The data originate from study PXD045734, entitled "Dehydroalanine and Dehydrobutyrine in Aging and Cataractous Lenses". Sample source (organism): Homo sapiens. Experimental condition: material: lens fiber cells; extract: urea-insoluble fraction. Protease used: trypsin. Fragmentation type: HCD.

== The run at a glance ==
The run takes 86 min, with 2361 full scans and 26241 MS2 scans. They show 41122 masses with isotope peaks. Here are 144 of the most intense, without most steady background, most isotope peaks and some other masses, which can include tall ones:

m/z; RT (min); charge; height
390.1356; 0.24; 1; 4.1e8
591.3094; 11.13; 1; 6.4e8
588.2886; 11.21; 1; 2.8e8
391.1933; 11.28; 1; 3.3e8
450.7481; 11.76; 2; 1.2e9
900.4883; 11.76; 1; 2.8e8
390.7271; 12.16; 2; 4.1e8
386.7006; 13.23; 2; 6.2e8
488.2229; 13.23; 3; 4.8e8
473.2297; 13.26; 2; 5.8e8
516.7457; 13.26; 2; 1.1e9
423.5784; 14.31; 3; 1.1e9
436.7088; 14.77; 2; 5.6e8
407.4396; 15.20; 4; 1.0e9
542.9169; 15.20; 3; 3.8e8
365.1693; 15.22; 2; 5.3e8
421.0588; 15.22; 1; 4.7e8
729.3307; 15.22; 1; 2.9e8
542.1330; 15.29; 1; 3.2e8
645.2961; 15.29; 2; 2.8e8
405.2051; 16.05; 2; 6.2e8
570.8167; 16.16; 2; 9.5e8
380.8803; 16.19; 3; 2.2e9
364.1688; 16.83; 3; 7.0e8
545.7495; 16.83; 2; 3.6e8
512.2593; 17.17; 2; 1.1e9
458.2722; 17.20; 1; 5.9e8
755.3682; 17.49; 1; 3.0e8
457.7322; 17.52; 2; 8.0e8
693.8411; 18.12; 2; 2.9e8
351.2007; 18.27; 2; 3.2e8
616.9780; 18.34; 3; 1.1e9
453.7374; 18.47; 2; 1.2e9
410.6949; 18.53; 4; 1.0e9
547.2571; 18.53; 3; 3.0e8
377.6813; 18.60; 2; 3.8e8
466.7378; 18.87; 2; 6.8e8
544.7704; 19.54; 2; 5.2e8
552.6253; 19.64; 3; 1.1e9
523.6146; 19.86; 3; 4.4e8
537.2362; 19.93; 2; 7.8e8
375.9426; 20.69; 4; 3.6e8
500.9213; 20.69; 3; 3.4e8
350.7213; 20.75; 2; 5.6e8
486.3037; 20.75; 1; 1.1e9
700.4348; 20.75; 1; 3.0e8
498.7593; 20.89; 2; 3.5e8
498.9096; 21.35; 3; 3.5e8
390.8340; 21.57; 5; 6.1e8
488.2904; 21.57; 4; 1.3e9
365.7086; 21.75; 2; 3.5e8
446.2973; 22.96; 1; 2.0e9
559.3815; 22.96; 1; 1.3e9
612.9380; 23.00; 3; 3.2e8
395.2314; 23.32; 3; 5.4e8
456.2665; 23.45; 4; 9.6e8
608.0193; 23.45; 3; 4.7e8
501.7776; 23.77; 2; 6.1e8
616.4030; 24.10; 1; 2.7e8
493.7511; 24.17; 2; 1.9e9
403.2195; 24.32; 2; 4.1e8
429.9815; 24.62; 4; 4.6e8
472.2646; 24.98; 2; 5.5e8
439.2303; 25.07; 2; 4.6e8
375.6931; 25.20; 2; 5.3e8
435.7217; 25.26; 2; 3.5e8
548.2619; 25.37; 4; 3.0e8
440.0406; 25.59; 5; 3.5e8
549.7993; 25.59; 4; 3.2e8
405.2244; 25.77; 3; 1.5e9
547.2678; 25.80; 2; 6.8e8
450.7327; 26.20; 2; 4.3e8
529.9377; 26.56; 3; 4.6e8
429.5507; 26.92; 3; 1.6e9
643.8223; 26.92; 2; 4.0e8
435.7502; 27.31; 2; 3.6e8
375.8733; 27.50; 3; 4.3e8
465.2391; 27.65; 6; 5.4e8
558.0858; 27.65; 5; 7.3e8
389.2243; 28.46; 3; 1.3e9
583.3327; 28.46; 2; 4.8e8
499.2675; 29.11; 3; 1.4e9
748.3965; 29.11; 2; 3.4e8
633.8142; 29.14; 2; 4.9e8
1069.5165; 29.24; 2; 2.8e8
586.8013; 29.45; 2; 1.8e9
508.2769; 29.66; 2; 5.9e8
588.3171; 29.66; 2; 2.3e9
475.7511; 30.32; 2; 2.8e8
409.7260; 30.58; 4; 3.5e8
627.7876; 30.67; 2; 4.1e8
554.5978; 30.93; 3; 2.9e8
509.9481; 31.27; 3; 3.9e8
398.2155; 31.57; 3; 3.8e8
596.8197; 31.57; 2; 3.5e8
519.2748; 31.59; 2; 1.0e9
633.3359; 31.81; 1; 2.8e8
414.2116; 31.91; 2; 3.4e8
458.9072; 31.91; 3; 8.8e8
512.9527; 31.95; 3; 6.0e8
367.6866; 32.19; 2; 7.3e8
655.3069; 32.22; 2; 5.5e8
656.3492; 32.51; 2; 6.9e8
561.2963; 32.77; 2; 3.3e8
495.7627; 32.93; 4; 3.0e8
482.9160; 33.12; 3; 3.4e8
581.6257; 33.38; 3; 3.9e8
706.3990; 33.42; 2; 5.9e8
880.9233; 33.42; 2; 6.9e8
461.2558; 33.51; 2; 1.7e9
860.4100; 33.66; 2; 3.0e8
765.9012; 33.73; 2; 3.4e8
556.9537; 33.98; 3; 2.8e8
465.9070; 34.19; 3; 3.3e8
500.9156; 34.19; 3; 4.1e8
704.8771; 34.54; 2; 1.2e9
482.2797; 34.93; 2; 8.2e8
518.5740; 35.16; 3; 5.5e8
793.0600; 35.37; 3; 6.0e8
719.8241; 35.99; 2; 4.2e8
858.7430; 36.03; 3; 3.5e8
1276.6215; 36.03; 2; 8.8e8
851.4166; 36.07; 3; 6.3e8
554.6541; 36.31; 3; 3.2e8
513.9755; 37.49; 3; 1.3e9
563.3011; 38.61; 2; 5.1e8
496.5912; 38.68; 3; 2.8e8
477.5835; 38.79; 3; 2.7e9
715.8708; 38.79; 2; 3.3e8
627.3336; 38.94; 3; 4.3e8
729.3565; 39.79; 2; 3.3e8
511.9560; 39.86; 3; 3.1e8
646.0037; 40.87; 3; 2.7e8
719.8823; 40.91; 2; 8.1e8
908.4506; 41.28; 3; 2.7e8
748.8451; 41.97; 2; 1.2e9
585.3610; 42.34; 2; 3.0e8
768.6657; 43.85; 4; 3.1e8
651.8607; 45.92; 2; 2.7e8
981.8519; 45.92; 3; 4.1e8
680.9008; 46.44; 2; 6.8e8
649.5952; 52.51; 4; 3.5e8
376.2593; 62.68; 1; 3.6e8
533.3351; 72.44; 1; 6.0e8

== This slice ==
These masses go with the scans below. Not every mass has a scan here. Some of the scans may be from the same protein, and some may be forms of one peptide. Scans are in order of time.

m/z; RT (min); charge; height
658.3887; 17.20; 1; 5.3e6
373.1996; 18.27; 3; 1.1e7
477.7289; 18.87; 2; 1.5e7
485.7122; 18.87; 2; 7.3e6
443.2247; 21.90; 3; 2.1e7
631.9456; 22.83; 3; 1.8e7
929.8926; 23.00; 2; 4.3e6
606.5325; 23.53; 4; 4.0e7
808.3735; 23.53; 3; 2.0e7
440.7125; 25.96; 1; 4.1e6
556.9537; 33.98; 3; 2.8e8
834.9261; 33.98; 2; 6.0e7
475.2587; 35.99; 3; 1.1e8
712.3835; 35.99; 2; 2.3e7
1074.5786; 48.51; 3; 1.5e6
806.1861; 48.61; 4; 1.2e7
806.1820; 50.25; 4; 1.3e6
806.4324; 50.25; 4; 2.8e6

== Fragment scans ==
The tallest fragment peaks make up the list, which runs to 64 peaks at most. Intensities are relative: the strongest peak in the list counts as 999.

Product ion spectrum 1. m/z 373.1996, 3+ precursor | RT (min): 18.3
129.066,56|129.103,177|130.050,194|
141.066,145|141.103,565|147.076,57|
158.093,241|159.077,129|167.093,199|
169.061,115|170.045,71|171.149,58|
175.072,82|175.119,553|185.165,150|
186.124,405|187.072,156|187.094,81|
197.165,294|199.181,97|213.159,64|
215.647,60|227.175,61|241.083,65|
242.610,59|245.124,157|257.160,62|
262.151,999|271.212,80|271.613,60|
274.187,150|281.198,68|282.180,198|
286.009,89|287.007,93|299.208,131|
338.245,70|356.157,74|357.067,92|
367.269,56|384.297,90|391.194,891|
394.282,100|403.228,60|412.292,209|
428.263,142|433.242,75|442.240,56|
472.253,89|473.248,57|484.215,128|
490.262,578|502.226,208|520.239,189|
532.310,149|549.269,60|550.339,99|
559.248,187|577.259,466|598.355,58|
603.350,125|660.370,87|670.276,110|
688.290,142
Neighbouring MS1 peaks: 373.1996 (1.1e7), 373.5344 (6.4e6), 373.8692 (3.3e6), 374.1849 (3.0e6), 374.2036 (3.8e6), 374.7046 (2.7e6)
Suggested sequence: [Carbamidomethyl]-KLLEGEESR (confidence 80%); or K[Carbamidomethyl]LLEGEESR (confidence 5%)
Protein: Vimentin (VIM, P08670) (or a close relative)
Fragment ions, assuming the first:
262.15	y2
391.19	y3
141.10	b2-H2O(2+)
175.12	y1
577.26	y5
186.12	b1
158.09	y1-NH3
412.29	b3
502.23	y4-H2O
282.18	b2-NH3
520.24	y4
559.25	y5-H2O
245.12	y2-NH3
187.07	internal-EG
688.29	y6-H2O
299.21	b2
159.08	internal-EG-CO
169.06	internal-EG-H2O
394.28	b3-H2O
199.18	internal-LL-CO
384.30	a3
187.09	y3-H2O(2+)
271.21	a2
281.20	b2-H2O
227.18	internal-LL
598.36	b5

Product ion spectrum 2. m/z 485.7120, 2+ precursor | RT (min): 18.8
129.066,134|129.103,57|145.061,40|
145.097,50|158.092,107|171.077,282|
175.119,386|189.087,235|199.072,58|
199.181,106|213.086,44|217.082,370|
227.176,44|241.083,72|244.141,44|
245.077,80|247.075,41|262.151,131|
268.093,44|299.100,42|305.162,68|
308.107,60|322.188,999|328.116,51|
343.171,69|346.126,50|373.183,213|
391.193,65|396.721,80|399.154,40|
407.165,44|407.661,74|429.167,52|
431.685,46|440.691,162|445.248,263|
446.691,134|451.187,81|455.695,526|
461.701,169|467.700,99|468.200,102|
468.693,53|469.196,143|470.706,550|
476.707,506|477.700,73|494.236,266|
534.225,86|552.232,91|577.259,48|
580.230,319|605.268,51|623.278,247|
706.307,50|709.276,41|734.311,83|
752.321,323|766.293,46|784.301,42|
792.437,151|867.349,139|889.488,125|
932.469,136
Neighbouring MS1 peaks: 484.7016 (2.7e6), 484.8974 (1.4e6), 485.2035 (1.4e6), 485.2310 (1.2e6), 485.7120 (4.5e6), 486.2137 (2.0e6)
Suggested sequence: LLEGEESR plus a calcium ion in place of two protons (+37.947 Da), site not determined (confidence 90%)
Protein: Vimentin (VIM, P08670) (or a close relative)
Fragment ions:
476.71	precursor-H2O(2+)
175.12	y1
580.23	b5
373.18	y3-H2O
262.15	y2
158.09	y1-NH3
199.18	a2
552.23	a5
451.19	b4
391.19	y3
429.17	y7(2+)
328.12	internal-EES-H2O
346.13	internal-EES
577.26	y5
227.18	b2
244.14	y2-H2O
709.28	b6

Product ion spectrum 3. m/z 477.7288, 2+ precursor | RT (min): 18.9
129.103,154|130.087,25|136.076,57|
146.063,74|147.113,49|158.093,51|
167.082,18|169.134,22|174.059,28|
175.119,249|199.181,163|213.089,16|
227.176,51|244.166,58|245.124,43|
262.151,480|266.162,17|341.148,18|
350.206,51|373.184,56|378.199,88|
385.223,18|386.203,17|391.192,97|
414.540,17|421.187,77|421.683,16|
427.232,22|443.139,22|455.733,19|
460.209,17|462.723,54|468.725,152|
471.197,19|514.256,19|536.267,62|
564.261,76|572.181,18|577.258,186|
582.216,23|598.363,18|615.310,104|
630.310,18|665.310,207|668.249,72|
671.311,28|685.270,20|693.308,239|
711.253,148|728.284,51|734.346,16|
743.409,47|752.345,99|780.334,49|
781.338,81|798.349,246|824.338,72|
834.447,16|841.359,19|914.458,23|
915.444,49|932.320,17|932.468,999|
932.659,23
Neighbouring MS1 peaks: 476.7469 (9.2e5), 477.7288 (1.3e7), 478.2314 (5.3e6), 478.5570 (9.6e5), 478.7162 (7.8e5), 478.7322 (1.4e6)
Against scan 2, the neutral mass is about 15.97 Da lighter. Shared peaks include that scan's b2, y1, y2, y3 and y5. Moved by the same mass, divided by the ion's charge: scan 2's b5 to 564.26, b6 to 693.31, y7(2+) to 421.19.
Suggested sequence: LLEGEESR, carrying a sodium ion in place of a proton (+21.982 Da) at an undetermined site (confidence 90%)
Protein: Vimentin (VIM, P08670) (or a close relative)
Fragment ions:
262.15	y2
175.12	y1
693.31	b6
665.31	a6
577.26	y5
199.18	a2
468.73	precursor-H2O(2+)
711.25	y6-NH3
752.35	a7
391.19	y3
378.20	b3
421.19	y7(2+)
564.26	b5
824.34	y7-NH3
536.27	a5
373.18	y3-H2O
350.21	a3
227.18	b2
728.28	y6
158.09	y1-NH3
780.33	b7
245.12	y2-NH3
841.36	y7

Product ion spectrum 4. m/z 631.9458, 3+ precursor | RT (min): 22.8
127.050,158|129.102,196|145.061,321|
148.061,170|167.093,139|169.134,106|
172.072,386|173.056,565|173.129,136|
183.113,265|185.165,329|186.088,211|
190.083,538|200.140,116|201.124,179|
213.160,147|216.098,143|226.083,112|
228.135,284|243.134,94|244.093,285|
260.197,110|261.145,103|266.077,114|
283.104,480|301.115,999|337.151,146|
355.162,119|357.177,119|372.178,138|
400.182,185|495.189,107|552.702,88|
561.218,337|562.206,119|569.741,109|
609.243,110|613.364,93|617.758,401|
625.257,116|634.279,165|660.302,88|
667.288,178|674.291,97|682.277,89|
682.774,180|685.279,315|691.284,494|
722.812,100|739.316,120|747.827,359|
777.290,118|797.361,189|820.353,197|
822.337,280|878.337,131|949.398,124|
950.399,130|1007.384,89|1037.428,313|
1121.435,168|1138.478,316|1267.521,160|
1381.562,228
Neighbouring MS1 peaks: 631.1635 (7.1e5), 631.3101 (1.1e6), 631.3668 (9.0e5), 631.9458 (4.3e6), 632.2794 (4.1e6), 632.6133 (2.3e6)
Suggested sequence: DGQVINETSQHH[Carbamidomethyl]DDLE (confidence 55%); or DGQVINETSQHHD[Carbamidomethyl]DLE (confidence 10%); or DGQVINETSQHHDD[Carbamidomethyl]LE (confidence 10%)
Protein: Vimentin (VIM, P08670), if the peptide is right
Fragment ions, assuming the first:
301.12	b3
173.06	b2
691.28	y11(2+)
283.10	b3-H2O
747.83	y12(2+)
185.17	internal-VI-CO
145.06	a2
1138.48	y9
685.28	y5
1037.43	y8
244.09	internal-NE
228.14	internal-QV
822.34	y6
1381.56	y11
186.09	internal-GQ
797.36	y13(2+)
400.18	b4
682.77	y11-NH3(2+)
148.06	y1
1267.52	y10
213.16	internal-VI
216.10	internal-SQ
950.40	y7
357.18	internal-INE
200.14	internal-QV-CO
625.26	y10-H2O(2+)
226.08	internal-NE-H2O
569.74	y9(2+)
261.15	y2
243.13	y2-H2O
682.28	y11-H2O(2+)

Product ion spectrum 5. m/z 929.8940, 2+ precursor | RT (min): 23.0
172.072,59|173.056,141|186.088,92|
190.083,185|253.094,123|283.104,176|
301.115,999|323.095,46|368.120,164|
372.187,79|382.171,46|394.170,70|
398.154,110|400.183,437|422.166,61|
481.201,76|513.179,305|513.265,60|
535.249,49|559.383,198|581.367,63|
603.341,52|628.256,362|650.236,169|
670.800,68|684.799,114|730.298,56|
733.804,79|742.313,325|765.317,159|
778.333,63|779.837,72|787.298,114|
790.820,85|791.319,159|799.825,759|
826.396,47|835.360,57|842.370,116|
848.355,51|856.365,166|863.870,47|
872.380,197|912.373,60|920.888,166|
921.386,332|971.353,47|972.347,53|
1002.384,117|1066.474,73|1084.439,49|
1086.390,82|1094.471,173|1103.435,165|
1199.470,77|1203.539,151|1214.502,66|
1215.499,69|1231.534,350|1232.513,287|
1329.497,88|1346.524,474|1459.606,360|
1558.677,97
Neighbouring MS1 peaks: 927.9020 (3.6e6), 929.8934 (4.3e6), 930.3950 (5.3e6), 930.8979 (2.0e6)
Suggested sequence: DGQVINETSQHHDDLE and a sodium ion in place of a proton (+21.982 Da), position not fixed by the fragments (confidence 90%)
Protein: Vimentin (VIM, P08670)
Fragment ions:
301.12	b3
799.83	b14(2+)
1346.52	y11
400.18	b4
628.26	y5
1459.61	y12
1231.53	b11
921.39	precursor-NH3(2+)
742.31	b13(2+)
872.38	y15(2+)
283.10	b3-H2O
1094.47	b10
856.37	b15(2+)
920.89	precursor-H2O(2+)
368.12	internal-HDD
765.32	y6
791.32	b14-NH3(2+)
1203.54	a11
173.06	b2
253.09	internal-HD
684.80	b12(2+)
1558.68	y13
186.09	internal-GQ
1329.50	y11-NH3
790.82	b14-H2O(2+)
733.80	b13-NH3(2+)
372.19	a4
481.20	internal-HDDL
1066.47	a10
779.84	y13(2+)
1215.50	b11-NH3 M+1
1214.50	b11-NH3
778.33	b7
513.27	b5
835.36	y14-NH3(2+)
863.87	y15-NH3(2+)
382.17	b4-H2O

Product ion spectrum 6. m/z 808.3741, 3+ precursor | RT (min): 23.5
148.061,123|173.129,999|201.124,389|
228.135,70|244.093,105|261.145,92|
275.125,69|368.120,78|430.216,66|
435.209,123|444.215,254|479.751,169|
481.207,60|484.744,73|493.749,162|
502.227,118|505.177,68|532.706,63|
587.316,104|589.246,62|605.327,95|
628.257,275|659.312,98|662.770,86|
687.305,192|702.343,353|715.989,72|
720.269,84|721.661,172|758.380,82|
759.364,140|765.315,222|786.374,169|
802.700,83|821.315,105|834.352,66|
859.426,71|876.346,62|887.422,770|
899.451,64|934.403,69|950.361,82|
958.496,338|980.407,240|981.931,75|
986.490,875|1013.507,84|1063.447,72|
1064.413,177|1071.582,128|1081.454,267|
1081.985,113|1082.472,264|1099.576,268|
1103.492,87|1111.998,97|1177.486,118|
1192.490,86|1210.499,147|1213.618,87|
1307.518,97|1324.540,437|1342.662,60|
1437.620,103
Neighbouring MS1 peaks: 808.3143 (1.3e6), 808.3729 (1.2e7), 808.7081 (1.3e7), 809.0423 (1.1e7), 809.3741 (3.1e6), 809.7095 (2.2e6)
Compared with scan 5, the neutral mass is about 564.33 Da heavier. Recurring here: scan 5's y5 and y6. Moved by the same mass, divided by the ion's charge: that scan's b7 to 1342.66 (b12 here), b14(2+) to 1081.99 (b19(2+) here).
Suggested sequence: TVETRDGQVINETSQHHDDLE (confidence 99%)
Protein: Vimentin (VIM, P08670)
Fragment ions:
173.13	a2
986.49	b9
887.42	b8
1324.54	y11
201.12	b2
702.34	b6
958.50	a9
628.26	y5
1099.58	b10
1081.45	y9
444.22	b8(2+)
980.41	y8
765.32	y6
493.75	b9(2+)
1210.50	y10
759.36	b7
1071.58	a10
148.06	y1
435.21	b8-H2O(2+)
502.23	internal-ETRD
1081.99	b19(2+)
244.09	internal-NE
587.32	b5
1437.62	y12
1112.00	y19(2+)
1307.52	y11-NH3
261.15	y2
1103.49	y19-NH3(2+)
1213.62	b11
662.77	y11(2+)
1192.49	y10-H2O
802.70	precursor-NH3(3+)
368.12	internal-HDD
484.74	b9-H2O(2+)
1063.45	y9-H2O
859.43	a8
228.14	internal-QV
275.13	internal-HH
505.18	internal-HHDD
876.35	y7-NH3
481.21	internal-HDDL
1342.66	b12

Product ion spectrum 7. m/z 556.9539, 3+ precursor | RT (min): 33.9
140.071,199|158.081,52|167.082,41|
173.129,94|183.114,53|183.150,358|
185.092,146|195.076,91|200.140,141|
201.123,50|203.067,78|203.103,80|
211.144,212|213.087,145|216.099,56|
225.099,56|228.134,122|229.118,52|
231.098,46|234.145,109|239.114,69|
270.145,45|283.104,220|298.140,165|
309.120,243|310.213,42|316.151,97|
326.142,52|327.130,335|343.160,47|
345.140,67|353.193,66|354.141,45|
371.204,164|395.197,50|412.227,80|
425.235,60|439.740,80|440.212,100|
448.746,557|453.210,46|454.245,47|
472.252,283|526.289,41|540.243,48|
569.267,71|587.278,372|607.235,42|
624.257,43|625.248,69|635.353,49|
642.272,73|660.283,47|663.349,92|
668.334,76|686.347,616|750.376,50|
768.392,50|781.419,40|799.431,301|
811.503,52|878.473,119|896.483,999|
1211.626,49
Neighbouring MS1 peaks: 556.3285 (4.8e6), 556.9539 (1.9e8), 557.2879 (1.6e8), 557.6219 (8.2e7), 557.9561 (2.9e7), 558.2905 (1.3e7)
Suggested sequence: ETNLDSLPLVDTHSK (confidence 99%)
Protein: Vimentin (VIM, P08670)
Fragment ions:
896.48	y8
686.35	y6
448.75	y8(2+)
587.28	y5
183.15	internal-LP-CO
327.13	b3-H2O
799.43	y7
472.25	y4
211.14	internal-LP
298.14	internal-LDS-H2O
371.20	y3
213.09	b2-H2O
200.14	internal-NL-CO
228.13	internal-NL
878.47	y8-H2O
234.15	y2
440.21	b4-H2O
316.15	internal-LDS
173.13	internal-SL-CO
663.35	internal-PLVDTH
439.74	y8-H2O(2+)
203.10	a2
203.07	internal-DS
668.33	y6-H2O
642.27	b6-H2O
569.27	y5-H2O
239.11	internal-TH
345.14	b3
353.19	y3-H2O
216.10	internal-TN
225.10	internal-HS
183.11	internal-SL-H2O
229.12	internal-LD
201.12	internal-SL
1211.63	y11
660.28	b6
454.25	y4-H2O
343.16	internal-NLD
453.21	internal-VDTH
231.10	b2
354.14	internal-DTH
310.21	internal-PLV
526.29	internal-PLVDT
781.42	y7-H2O

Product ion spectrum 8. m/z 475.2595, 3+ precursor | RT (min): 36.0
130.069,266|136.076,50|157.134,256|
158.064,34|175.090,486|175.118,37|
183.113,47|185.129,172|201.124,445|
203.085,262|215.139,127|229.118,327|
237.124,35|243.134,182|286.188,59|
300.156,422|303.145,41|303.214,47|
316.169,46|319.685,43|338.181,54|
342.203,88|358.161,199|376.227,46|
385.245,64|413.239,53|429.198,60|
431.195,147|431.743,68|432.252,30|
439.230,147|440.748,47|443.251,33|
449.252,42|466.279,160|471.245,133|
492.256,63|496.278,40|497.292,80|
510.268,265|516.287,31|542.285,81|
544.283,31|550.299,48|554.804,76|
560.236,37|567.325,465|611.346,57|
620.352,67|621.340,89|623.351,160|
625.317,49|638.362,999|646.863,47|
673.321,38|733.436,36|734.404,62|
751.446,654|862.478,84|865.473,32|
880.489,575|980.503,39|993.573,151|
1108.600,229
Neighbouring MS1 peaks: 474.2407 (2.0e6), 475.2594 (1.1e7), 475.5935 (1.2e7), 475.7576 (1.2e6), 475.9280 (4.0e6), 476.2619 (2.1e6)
Suggested sequence: MALDIEIATYRK (confidence 99%)
Protein: Vimentin (VIM, P08670) (or a close relative)
Fragment ions:
638.36	y5
751.45	y6
880.49	y7
175.09	a2
567.33	y4
201.12	internal-LD-CO
300.16	internal-ALD
229.12	internal-LD
203.09	b2
157.13	internal-AL-CO
1108.60	y9
358.16	internal-DIE
243.13	internal-IE
185.13	internal-AL
466.28	y3
993.57	y8
431.20	b4
471.25	internal-LDIE
215.14	internal-IE-CO
621.34	y5-NH3
342.20	internal-LDI
862.48	y7-H2O
497.29	y8(2+)
554.80	y9(2+)
431.74	y7-H2O(2+)
620.35	y5-H2O
492.26	internal-ATYR
286.19	y2-NH3
611.35	y10(2+)
413.24	internal-ALDI
136.08	imm Y
550.30	y4-NH3
440.75	y7(2+)
303.21	y2
646.86	y11(2+)
376.23	y6(2+)
316.17	b3
319.69	y5(2+)
449.25	y3-NH3
673.32	b6
733.44	y6-H2O
544.28	b5
516.29	a5

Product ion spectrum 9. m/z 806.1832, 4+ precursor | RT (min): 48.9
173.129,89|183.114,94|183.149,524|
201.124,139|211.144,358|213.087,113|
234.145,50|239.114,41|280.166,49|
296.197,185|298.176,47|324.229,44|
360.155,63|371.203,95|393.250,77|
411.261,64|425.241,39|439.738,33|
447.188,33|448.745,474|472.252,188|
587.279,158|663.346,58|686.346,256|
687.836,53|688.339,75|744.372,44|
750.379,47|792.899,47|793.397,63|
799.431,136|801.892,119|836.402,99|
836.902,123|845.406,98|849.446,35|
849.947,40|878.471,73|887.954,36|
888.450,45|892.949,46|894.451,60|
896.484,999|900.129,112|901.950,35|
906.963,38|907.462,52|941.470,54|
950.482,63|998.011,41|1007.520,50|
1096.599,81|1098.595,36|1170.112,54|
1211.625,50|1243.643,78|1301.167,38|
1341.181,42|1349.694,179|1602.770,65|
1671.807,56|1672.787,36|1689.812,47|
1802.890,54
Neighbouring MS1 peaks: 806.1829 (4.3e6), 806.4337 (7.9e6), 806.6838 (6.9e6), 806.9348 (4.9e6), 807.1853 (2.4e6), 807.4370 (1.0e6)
Compared with scan 7, the neutral mass is about 1552.86 Da heavier. Shared peaks include that scan's y3, y4, y5, y6, y7, y8, y8(2+) and y11.
Suggested sequence: ISLPLPN[Deamidated]FSSLNLRETNLDSLPLVDTHSK (confidence 95%)
Protein: Vimentin (VIM, P08670)
Fragment ions:
896.48	y8
183.15	internal-LP-CO
448.75	y8(2+)
211.14	internal-LP
686.35	y6
472.25	y4
296.20	b3-H2O
1349.69	y24(2+)
587.28	y5
201.12	b2
799.43	y7
213.09	internal-PN[Deamidated]
900.13	y24(3+)
371.20	y3
183.11	b2-H2O
173.13	a2
1096.60	y10
1243.64	y22(2+)
393.25	b4-H2O
878.47	y8-H2O
411.26	b4
360.16	internal-PN[Deamidated]F
663.35	internal-PLVDTH
1170.11	y21(2+)
1211.63	y11
234.15	y2
280.17	internal-SLP-H2O
298.18	internal-SLP
324.23	internal-LPL
1341.18	y24-NH3(2+)
239.11	internal-TH
425.24	internal-PLVD
1301.17	y23(2+)
439.74	y8-H2O(2+)
447.19	internal-PN[Deamidated]FS

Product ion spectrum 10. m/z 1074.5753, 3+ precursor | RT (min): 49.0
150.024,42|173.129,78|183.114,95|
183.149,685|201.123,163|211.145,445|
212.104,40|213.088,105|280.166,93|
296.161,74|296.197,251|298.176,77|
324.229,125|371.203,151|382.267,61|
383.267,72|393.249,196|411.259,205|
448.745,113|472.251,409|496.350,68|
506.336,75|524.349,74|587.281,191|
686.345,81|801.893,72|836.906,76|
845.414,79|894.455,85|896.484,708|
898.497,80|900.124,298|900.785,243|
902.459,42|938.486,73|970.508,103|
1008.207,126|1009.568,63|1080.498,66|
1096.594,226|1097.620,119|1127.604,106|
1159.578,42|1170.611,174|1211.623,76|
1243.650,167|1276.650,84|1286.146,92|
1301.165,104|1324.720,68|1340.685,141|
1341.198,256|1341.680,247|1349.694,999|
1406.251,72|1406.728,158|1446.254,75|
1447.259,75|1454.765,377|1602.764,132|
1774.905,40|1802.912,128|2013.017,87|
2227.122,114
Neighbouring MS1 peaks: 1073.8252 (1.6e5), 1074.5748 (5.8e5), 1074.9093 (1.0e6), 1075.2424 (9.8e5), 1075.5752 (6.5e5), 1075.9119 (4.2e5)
Suggested sequence: ISLPLPN[Deamidated]FSSLNLRETNLDSLPLVDTHSK (confidence 50%); or ISLPLPNFSSLNLRETN[Deamidated]LDSLPLVDTHSK (confidence 30%); or ISLPLPNFSSLN[Deamidated]LRETNLDSLPLVDTHSK (confidence 15%)
Protein: Vimentin (VIM, P08670)
Fragment ions, assuming the first:
1349.69	y24(2+)
896.48	y8
183.15	internal-LP-CO
211.15	internal-LP
472.25	y4
1454.77	y26(2+)
1341.20	y24-NH3(2+)
296.20	b3-H2O
1096.59	y10
411.26	b4
393.25	b4-H2O
587.28	y5
1243.65	y22(2+)
201.12	b2
371.20	y3
1340.69	y24-H2O(2+)
324.23	internal-LPL
448.75	y8(2+)
213.09	internal-PN[Deamidated]
1301.17	y23(2+)
970.51	b9
183.11	b2-H2O
280.17	internal-SLP-H2O
686.35	y6
173.13	a2
298.18	internal-SLP
1211.62	y11
1446.25	y26-NH3(2+)
506.34	b5-H2O
524.35	b5
383.27	a4
1406.25	y25(2+)
1324.72	y12
496.35	a5
1009.57	y9

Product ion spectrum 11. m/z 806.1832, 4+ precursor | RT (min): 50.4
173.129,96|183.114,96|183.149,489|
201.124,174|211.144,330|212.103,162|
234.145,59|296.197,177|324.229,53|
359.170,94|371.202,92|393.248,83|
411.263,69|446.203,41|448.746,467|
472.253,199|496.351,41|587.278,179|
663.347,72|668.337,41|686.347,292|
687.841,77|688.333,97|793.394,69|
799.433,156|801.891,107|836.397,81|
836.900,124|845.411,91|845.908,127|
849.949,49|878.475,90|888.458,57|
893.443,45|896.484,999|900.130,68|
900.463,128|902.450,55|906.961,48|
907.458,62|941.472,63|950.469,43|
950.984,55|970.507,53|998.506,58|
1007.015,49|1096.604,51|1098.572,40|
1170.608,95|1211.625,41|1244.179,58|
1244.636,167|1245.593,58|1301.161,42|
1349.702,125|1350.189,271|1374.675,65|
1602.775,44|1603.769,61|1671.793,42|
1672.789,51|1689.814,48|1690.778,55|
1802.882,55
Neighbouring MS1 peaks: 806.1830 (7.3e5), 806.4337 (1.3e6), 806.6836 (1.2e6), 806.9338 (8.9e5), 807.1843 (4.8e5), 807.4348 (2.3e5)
Suggested sequence: ISLPLPNFSSLNLRETN[Deamidated]LDSLPLVDTHSK (confidence 45%); or ISLPLPNFSSLN[Deamidated]LRETNLDSLPLVDTHSK (confidence 35%); or ISLPLPN[Deamidated]FSSLNLRETNLDSLPLVDTHSK (confidence 5%)
Protein: Vimentin (VIM, P08670)
Fragment ions, assuming the first:
896.48	y8
183.15	internal-LP-CO
448.75	y8(2+)
211.14	internal-LP
686.35	y6
472.25	y4
587.28	y5
296.20	b3-H2O
201.12	b2
212.10	internal-PN
799.43	y7
900.46	y24(3+) M+1
1349.70	y24(2+)
173.13	a2
183.11	b2-H2O
1170.61	y21(2+)
359.17	internal-PNF
371.20	y3
878.48	y8-H2O
393.25	b4-H2O
663.35	internal-PLVDTH
411.26	b4
900.13	y24(3+)
234.15	y2
324.23	internal-LPL
1096.60	y10
1301.16	y23(2+)
446.20	internal-PNFS
1211.63	y11
668.34	y6-H2O
1098.57	b20-NH3(2+)

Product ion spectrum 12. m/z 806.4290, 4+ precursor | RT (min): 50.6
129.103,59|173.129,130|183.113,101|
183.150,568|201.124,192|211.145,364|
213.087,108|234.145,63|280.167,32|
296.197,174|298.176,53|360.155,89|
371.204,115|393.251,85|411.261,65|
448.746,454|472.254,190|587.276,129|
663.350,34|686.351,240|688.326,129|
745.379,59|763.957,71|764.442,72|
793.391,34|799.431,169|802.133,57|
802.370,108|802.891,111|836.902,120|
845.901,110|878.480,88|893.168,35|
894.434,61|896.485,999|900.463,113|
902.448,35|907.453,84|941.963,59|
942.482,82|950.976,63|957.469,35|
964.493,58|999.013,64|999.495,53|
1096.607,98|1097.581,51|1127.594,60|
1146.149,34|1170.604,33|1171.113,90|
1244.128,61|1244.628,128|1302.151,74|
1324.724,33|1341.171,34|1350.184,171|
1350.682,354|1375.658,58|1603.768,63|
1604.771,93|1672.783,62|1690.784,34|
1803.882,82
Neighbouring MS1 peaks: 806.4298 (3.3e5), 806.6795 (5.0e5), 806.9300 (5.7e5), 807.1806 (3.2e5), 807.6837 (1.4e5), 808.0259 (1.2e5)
Relative to scan 9, this peptide measures about 0.98 Da heavier. The peaks in common include scan 9's y3, y4, y5, y6, y7, y8, y8(2+) and y10. Moved by the same mass, divided by the ion's charge: that scan's y24(2+) to 1350.18, y24(3+) to 900.46.
Suggested sequence: ISLPLPNFSSLN[Deamidated]LRETN[Deamidated]LDSLPLVDTHSK (confidence 55%); or ISLPLPN[Deamidated]FSSLNLRETN[Deamidated]LDSLPLVDTHSK (confidence 10%); or ISLPLPN[Deamidated]FSSLN[Deamidated]LRETNLDSLPLVDTHSK (confidence 10%)
Protein: Vimentin (VIM, P08670), if the peptide is right
Fragment ions, assuming the first:
896.49	y8
183.15	internal-LP-CO
448.75	y8(2+)
211.15	internal-LP
1350.68	y24(2+) M+1
686.35	y6
201.12	b2
472.25	y4
296.20	b3-H2O
1350.18	y24(2+)
799.43	y7
173.13	a2
587.28	y5
1244.63	y22(2+)
371.20	y3
900.46	y24(3+)
183.11	b2-H2O
1096.61	y10
1171.11	y21(2+)
878.48	y8-H2O
393.25	b4-H2O
411.26	b4
234.15	y2
1127.59	y20(2+)
129.10	y1-H2O
298.18	internal-SLP
663.35	internal-PLVDTH
1341.17	y24-H2O(2+)
1324.72	y12
280.17	internal-SLP-H2O

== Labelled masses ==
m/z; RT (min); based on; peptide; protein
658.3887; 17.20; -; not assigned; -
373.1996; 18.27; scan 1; [Carbamidomethyl]-KLLEGEESR (site uncertain); VIM (or a close relative)
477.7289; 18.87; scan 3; LLEGEESR with a sodium ion in place of a proton (+21.982 Da) (unlocalised); VIM (or a close relative)
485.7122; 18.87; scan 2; LLEGEESR + a calcium ion in place of two protons (+37.947 Da) (site open); VIM (or a close relative)
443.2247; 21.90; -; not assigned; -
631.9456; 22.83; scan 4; DGQVINETSQHH[Carbamidomethyl]DDLE (uncertain); VIM, if the peptide is right
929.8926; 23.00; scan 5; DGQVINETSQHHDDLE, carrying a sodium ion in place of a proton (+21.982 Da) at an undetermined site; VIM
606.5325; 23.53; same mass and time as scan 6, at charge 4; TVETRDGQVINETSQHHDDLE; VIM
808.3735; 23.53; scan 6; TVETRDGQVINETSQHHDDLE; VIM
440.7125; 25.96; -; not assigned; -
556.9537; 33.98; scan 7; ETNLDSLPLVDTHSK; VIM
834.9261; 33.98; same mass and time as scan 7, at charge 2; ETNLDSLPLVDTHSK; VIM
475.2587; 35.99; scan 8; MALDIEIATYRK; VIM (or a close relative)
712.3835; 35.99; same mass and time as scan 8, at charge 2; MALDIEIATYRK; VIM (or a close relative)
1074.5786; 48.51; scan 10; ISLPLPN[Deamidated]FSSLNLRETNLDSLPLVDTHSK (site uncertain); VIM
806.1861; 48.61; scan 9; ISLPLPN[Deamidated]FSSLNLRETNLDSLPLVDTHSK; VIM
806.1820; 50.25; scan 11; ISLPLPNFSSLNLRETN[Deamidated]LDSLPLVDTHSK (site uncertain); VIM
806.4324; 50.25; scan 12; ISLPLPNFSSLN[Deamidated]LRETN[Deamidated]LDSLPLVDTHSK (uncertain); VIM, if the peptide is right

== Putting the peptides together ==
- Scans 1, 2, 3, 5, 6, 7, 8, 9, 10 and 11: 7 peptides of Vimentin (VIM, P08670). These scans cover residues 391-439 and 446-466 of its 466 residues. 3 of the peptides could also come from a close relative. Scans 4 and 12 may belong here too.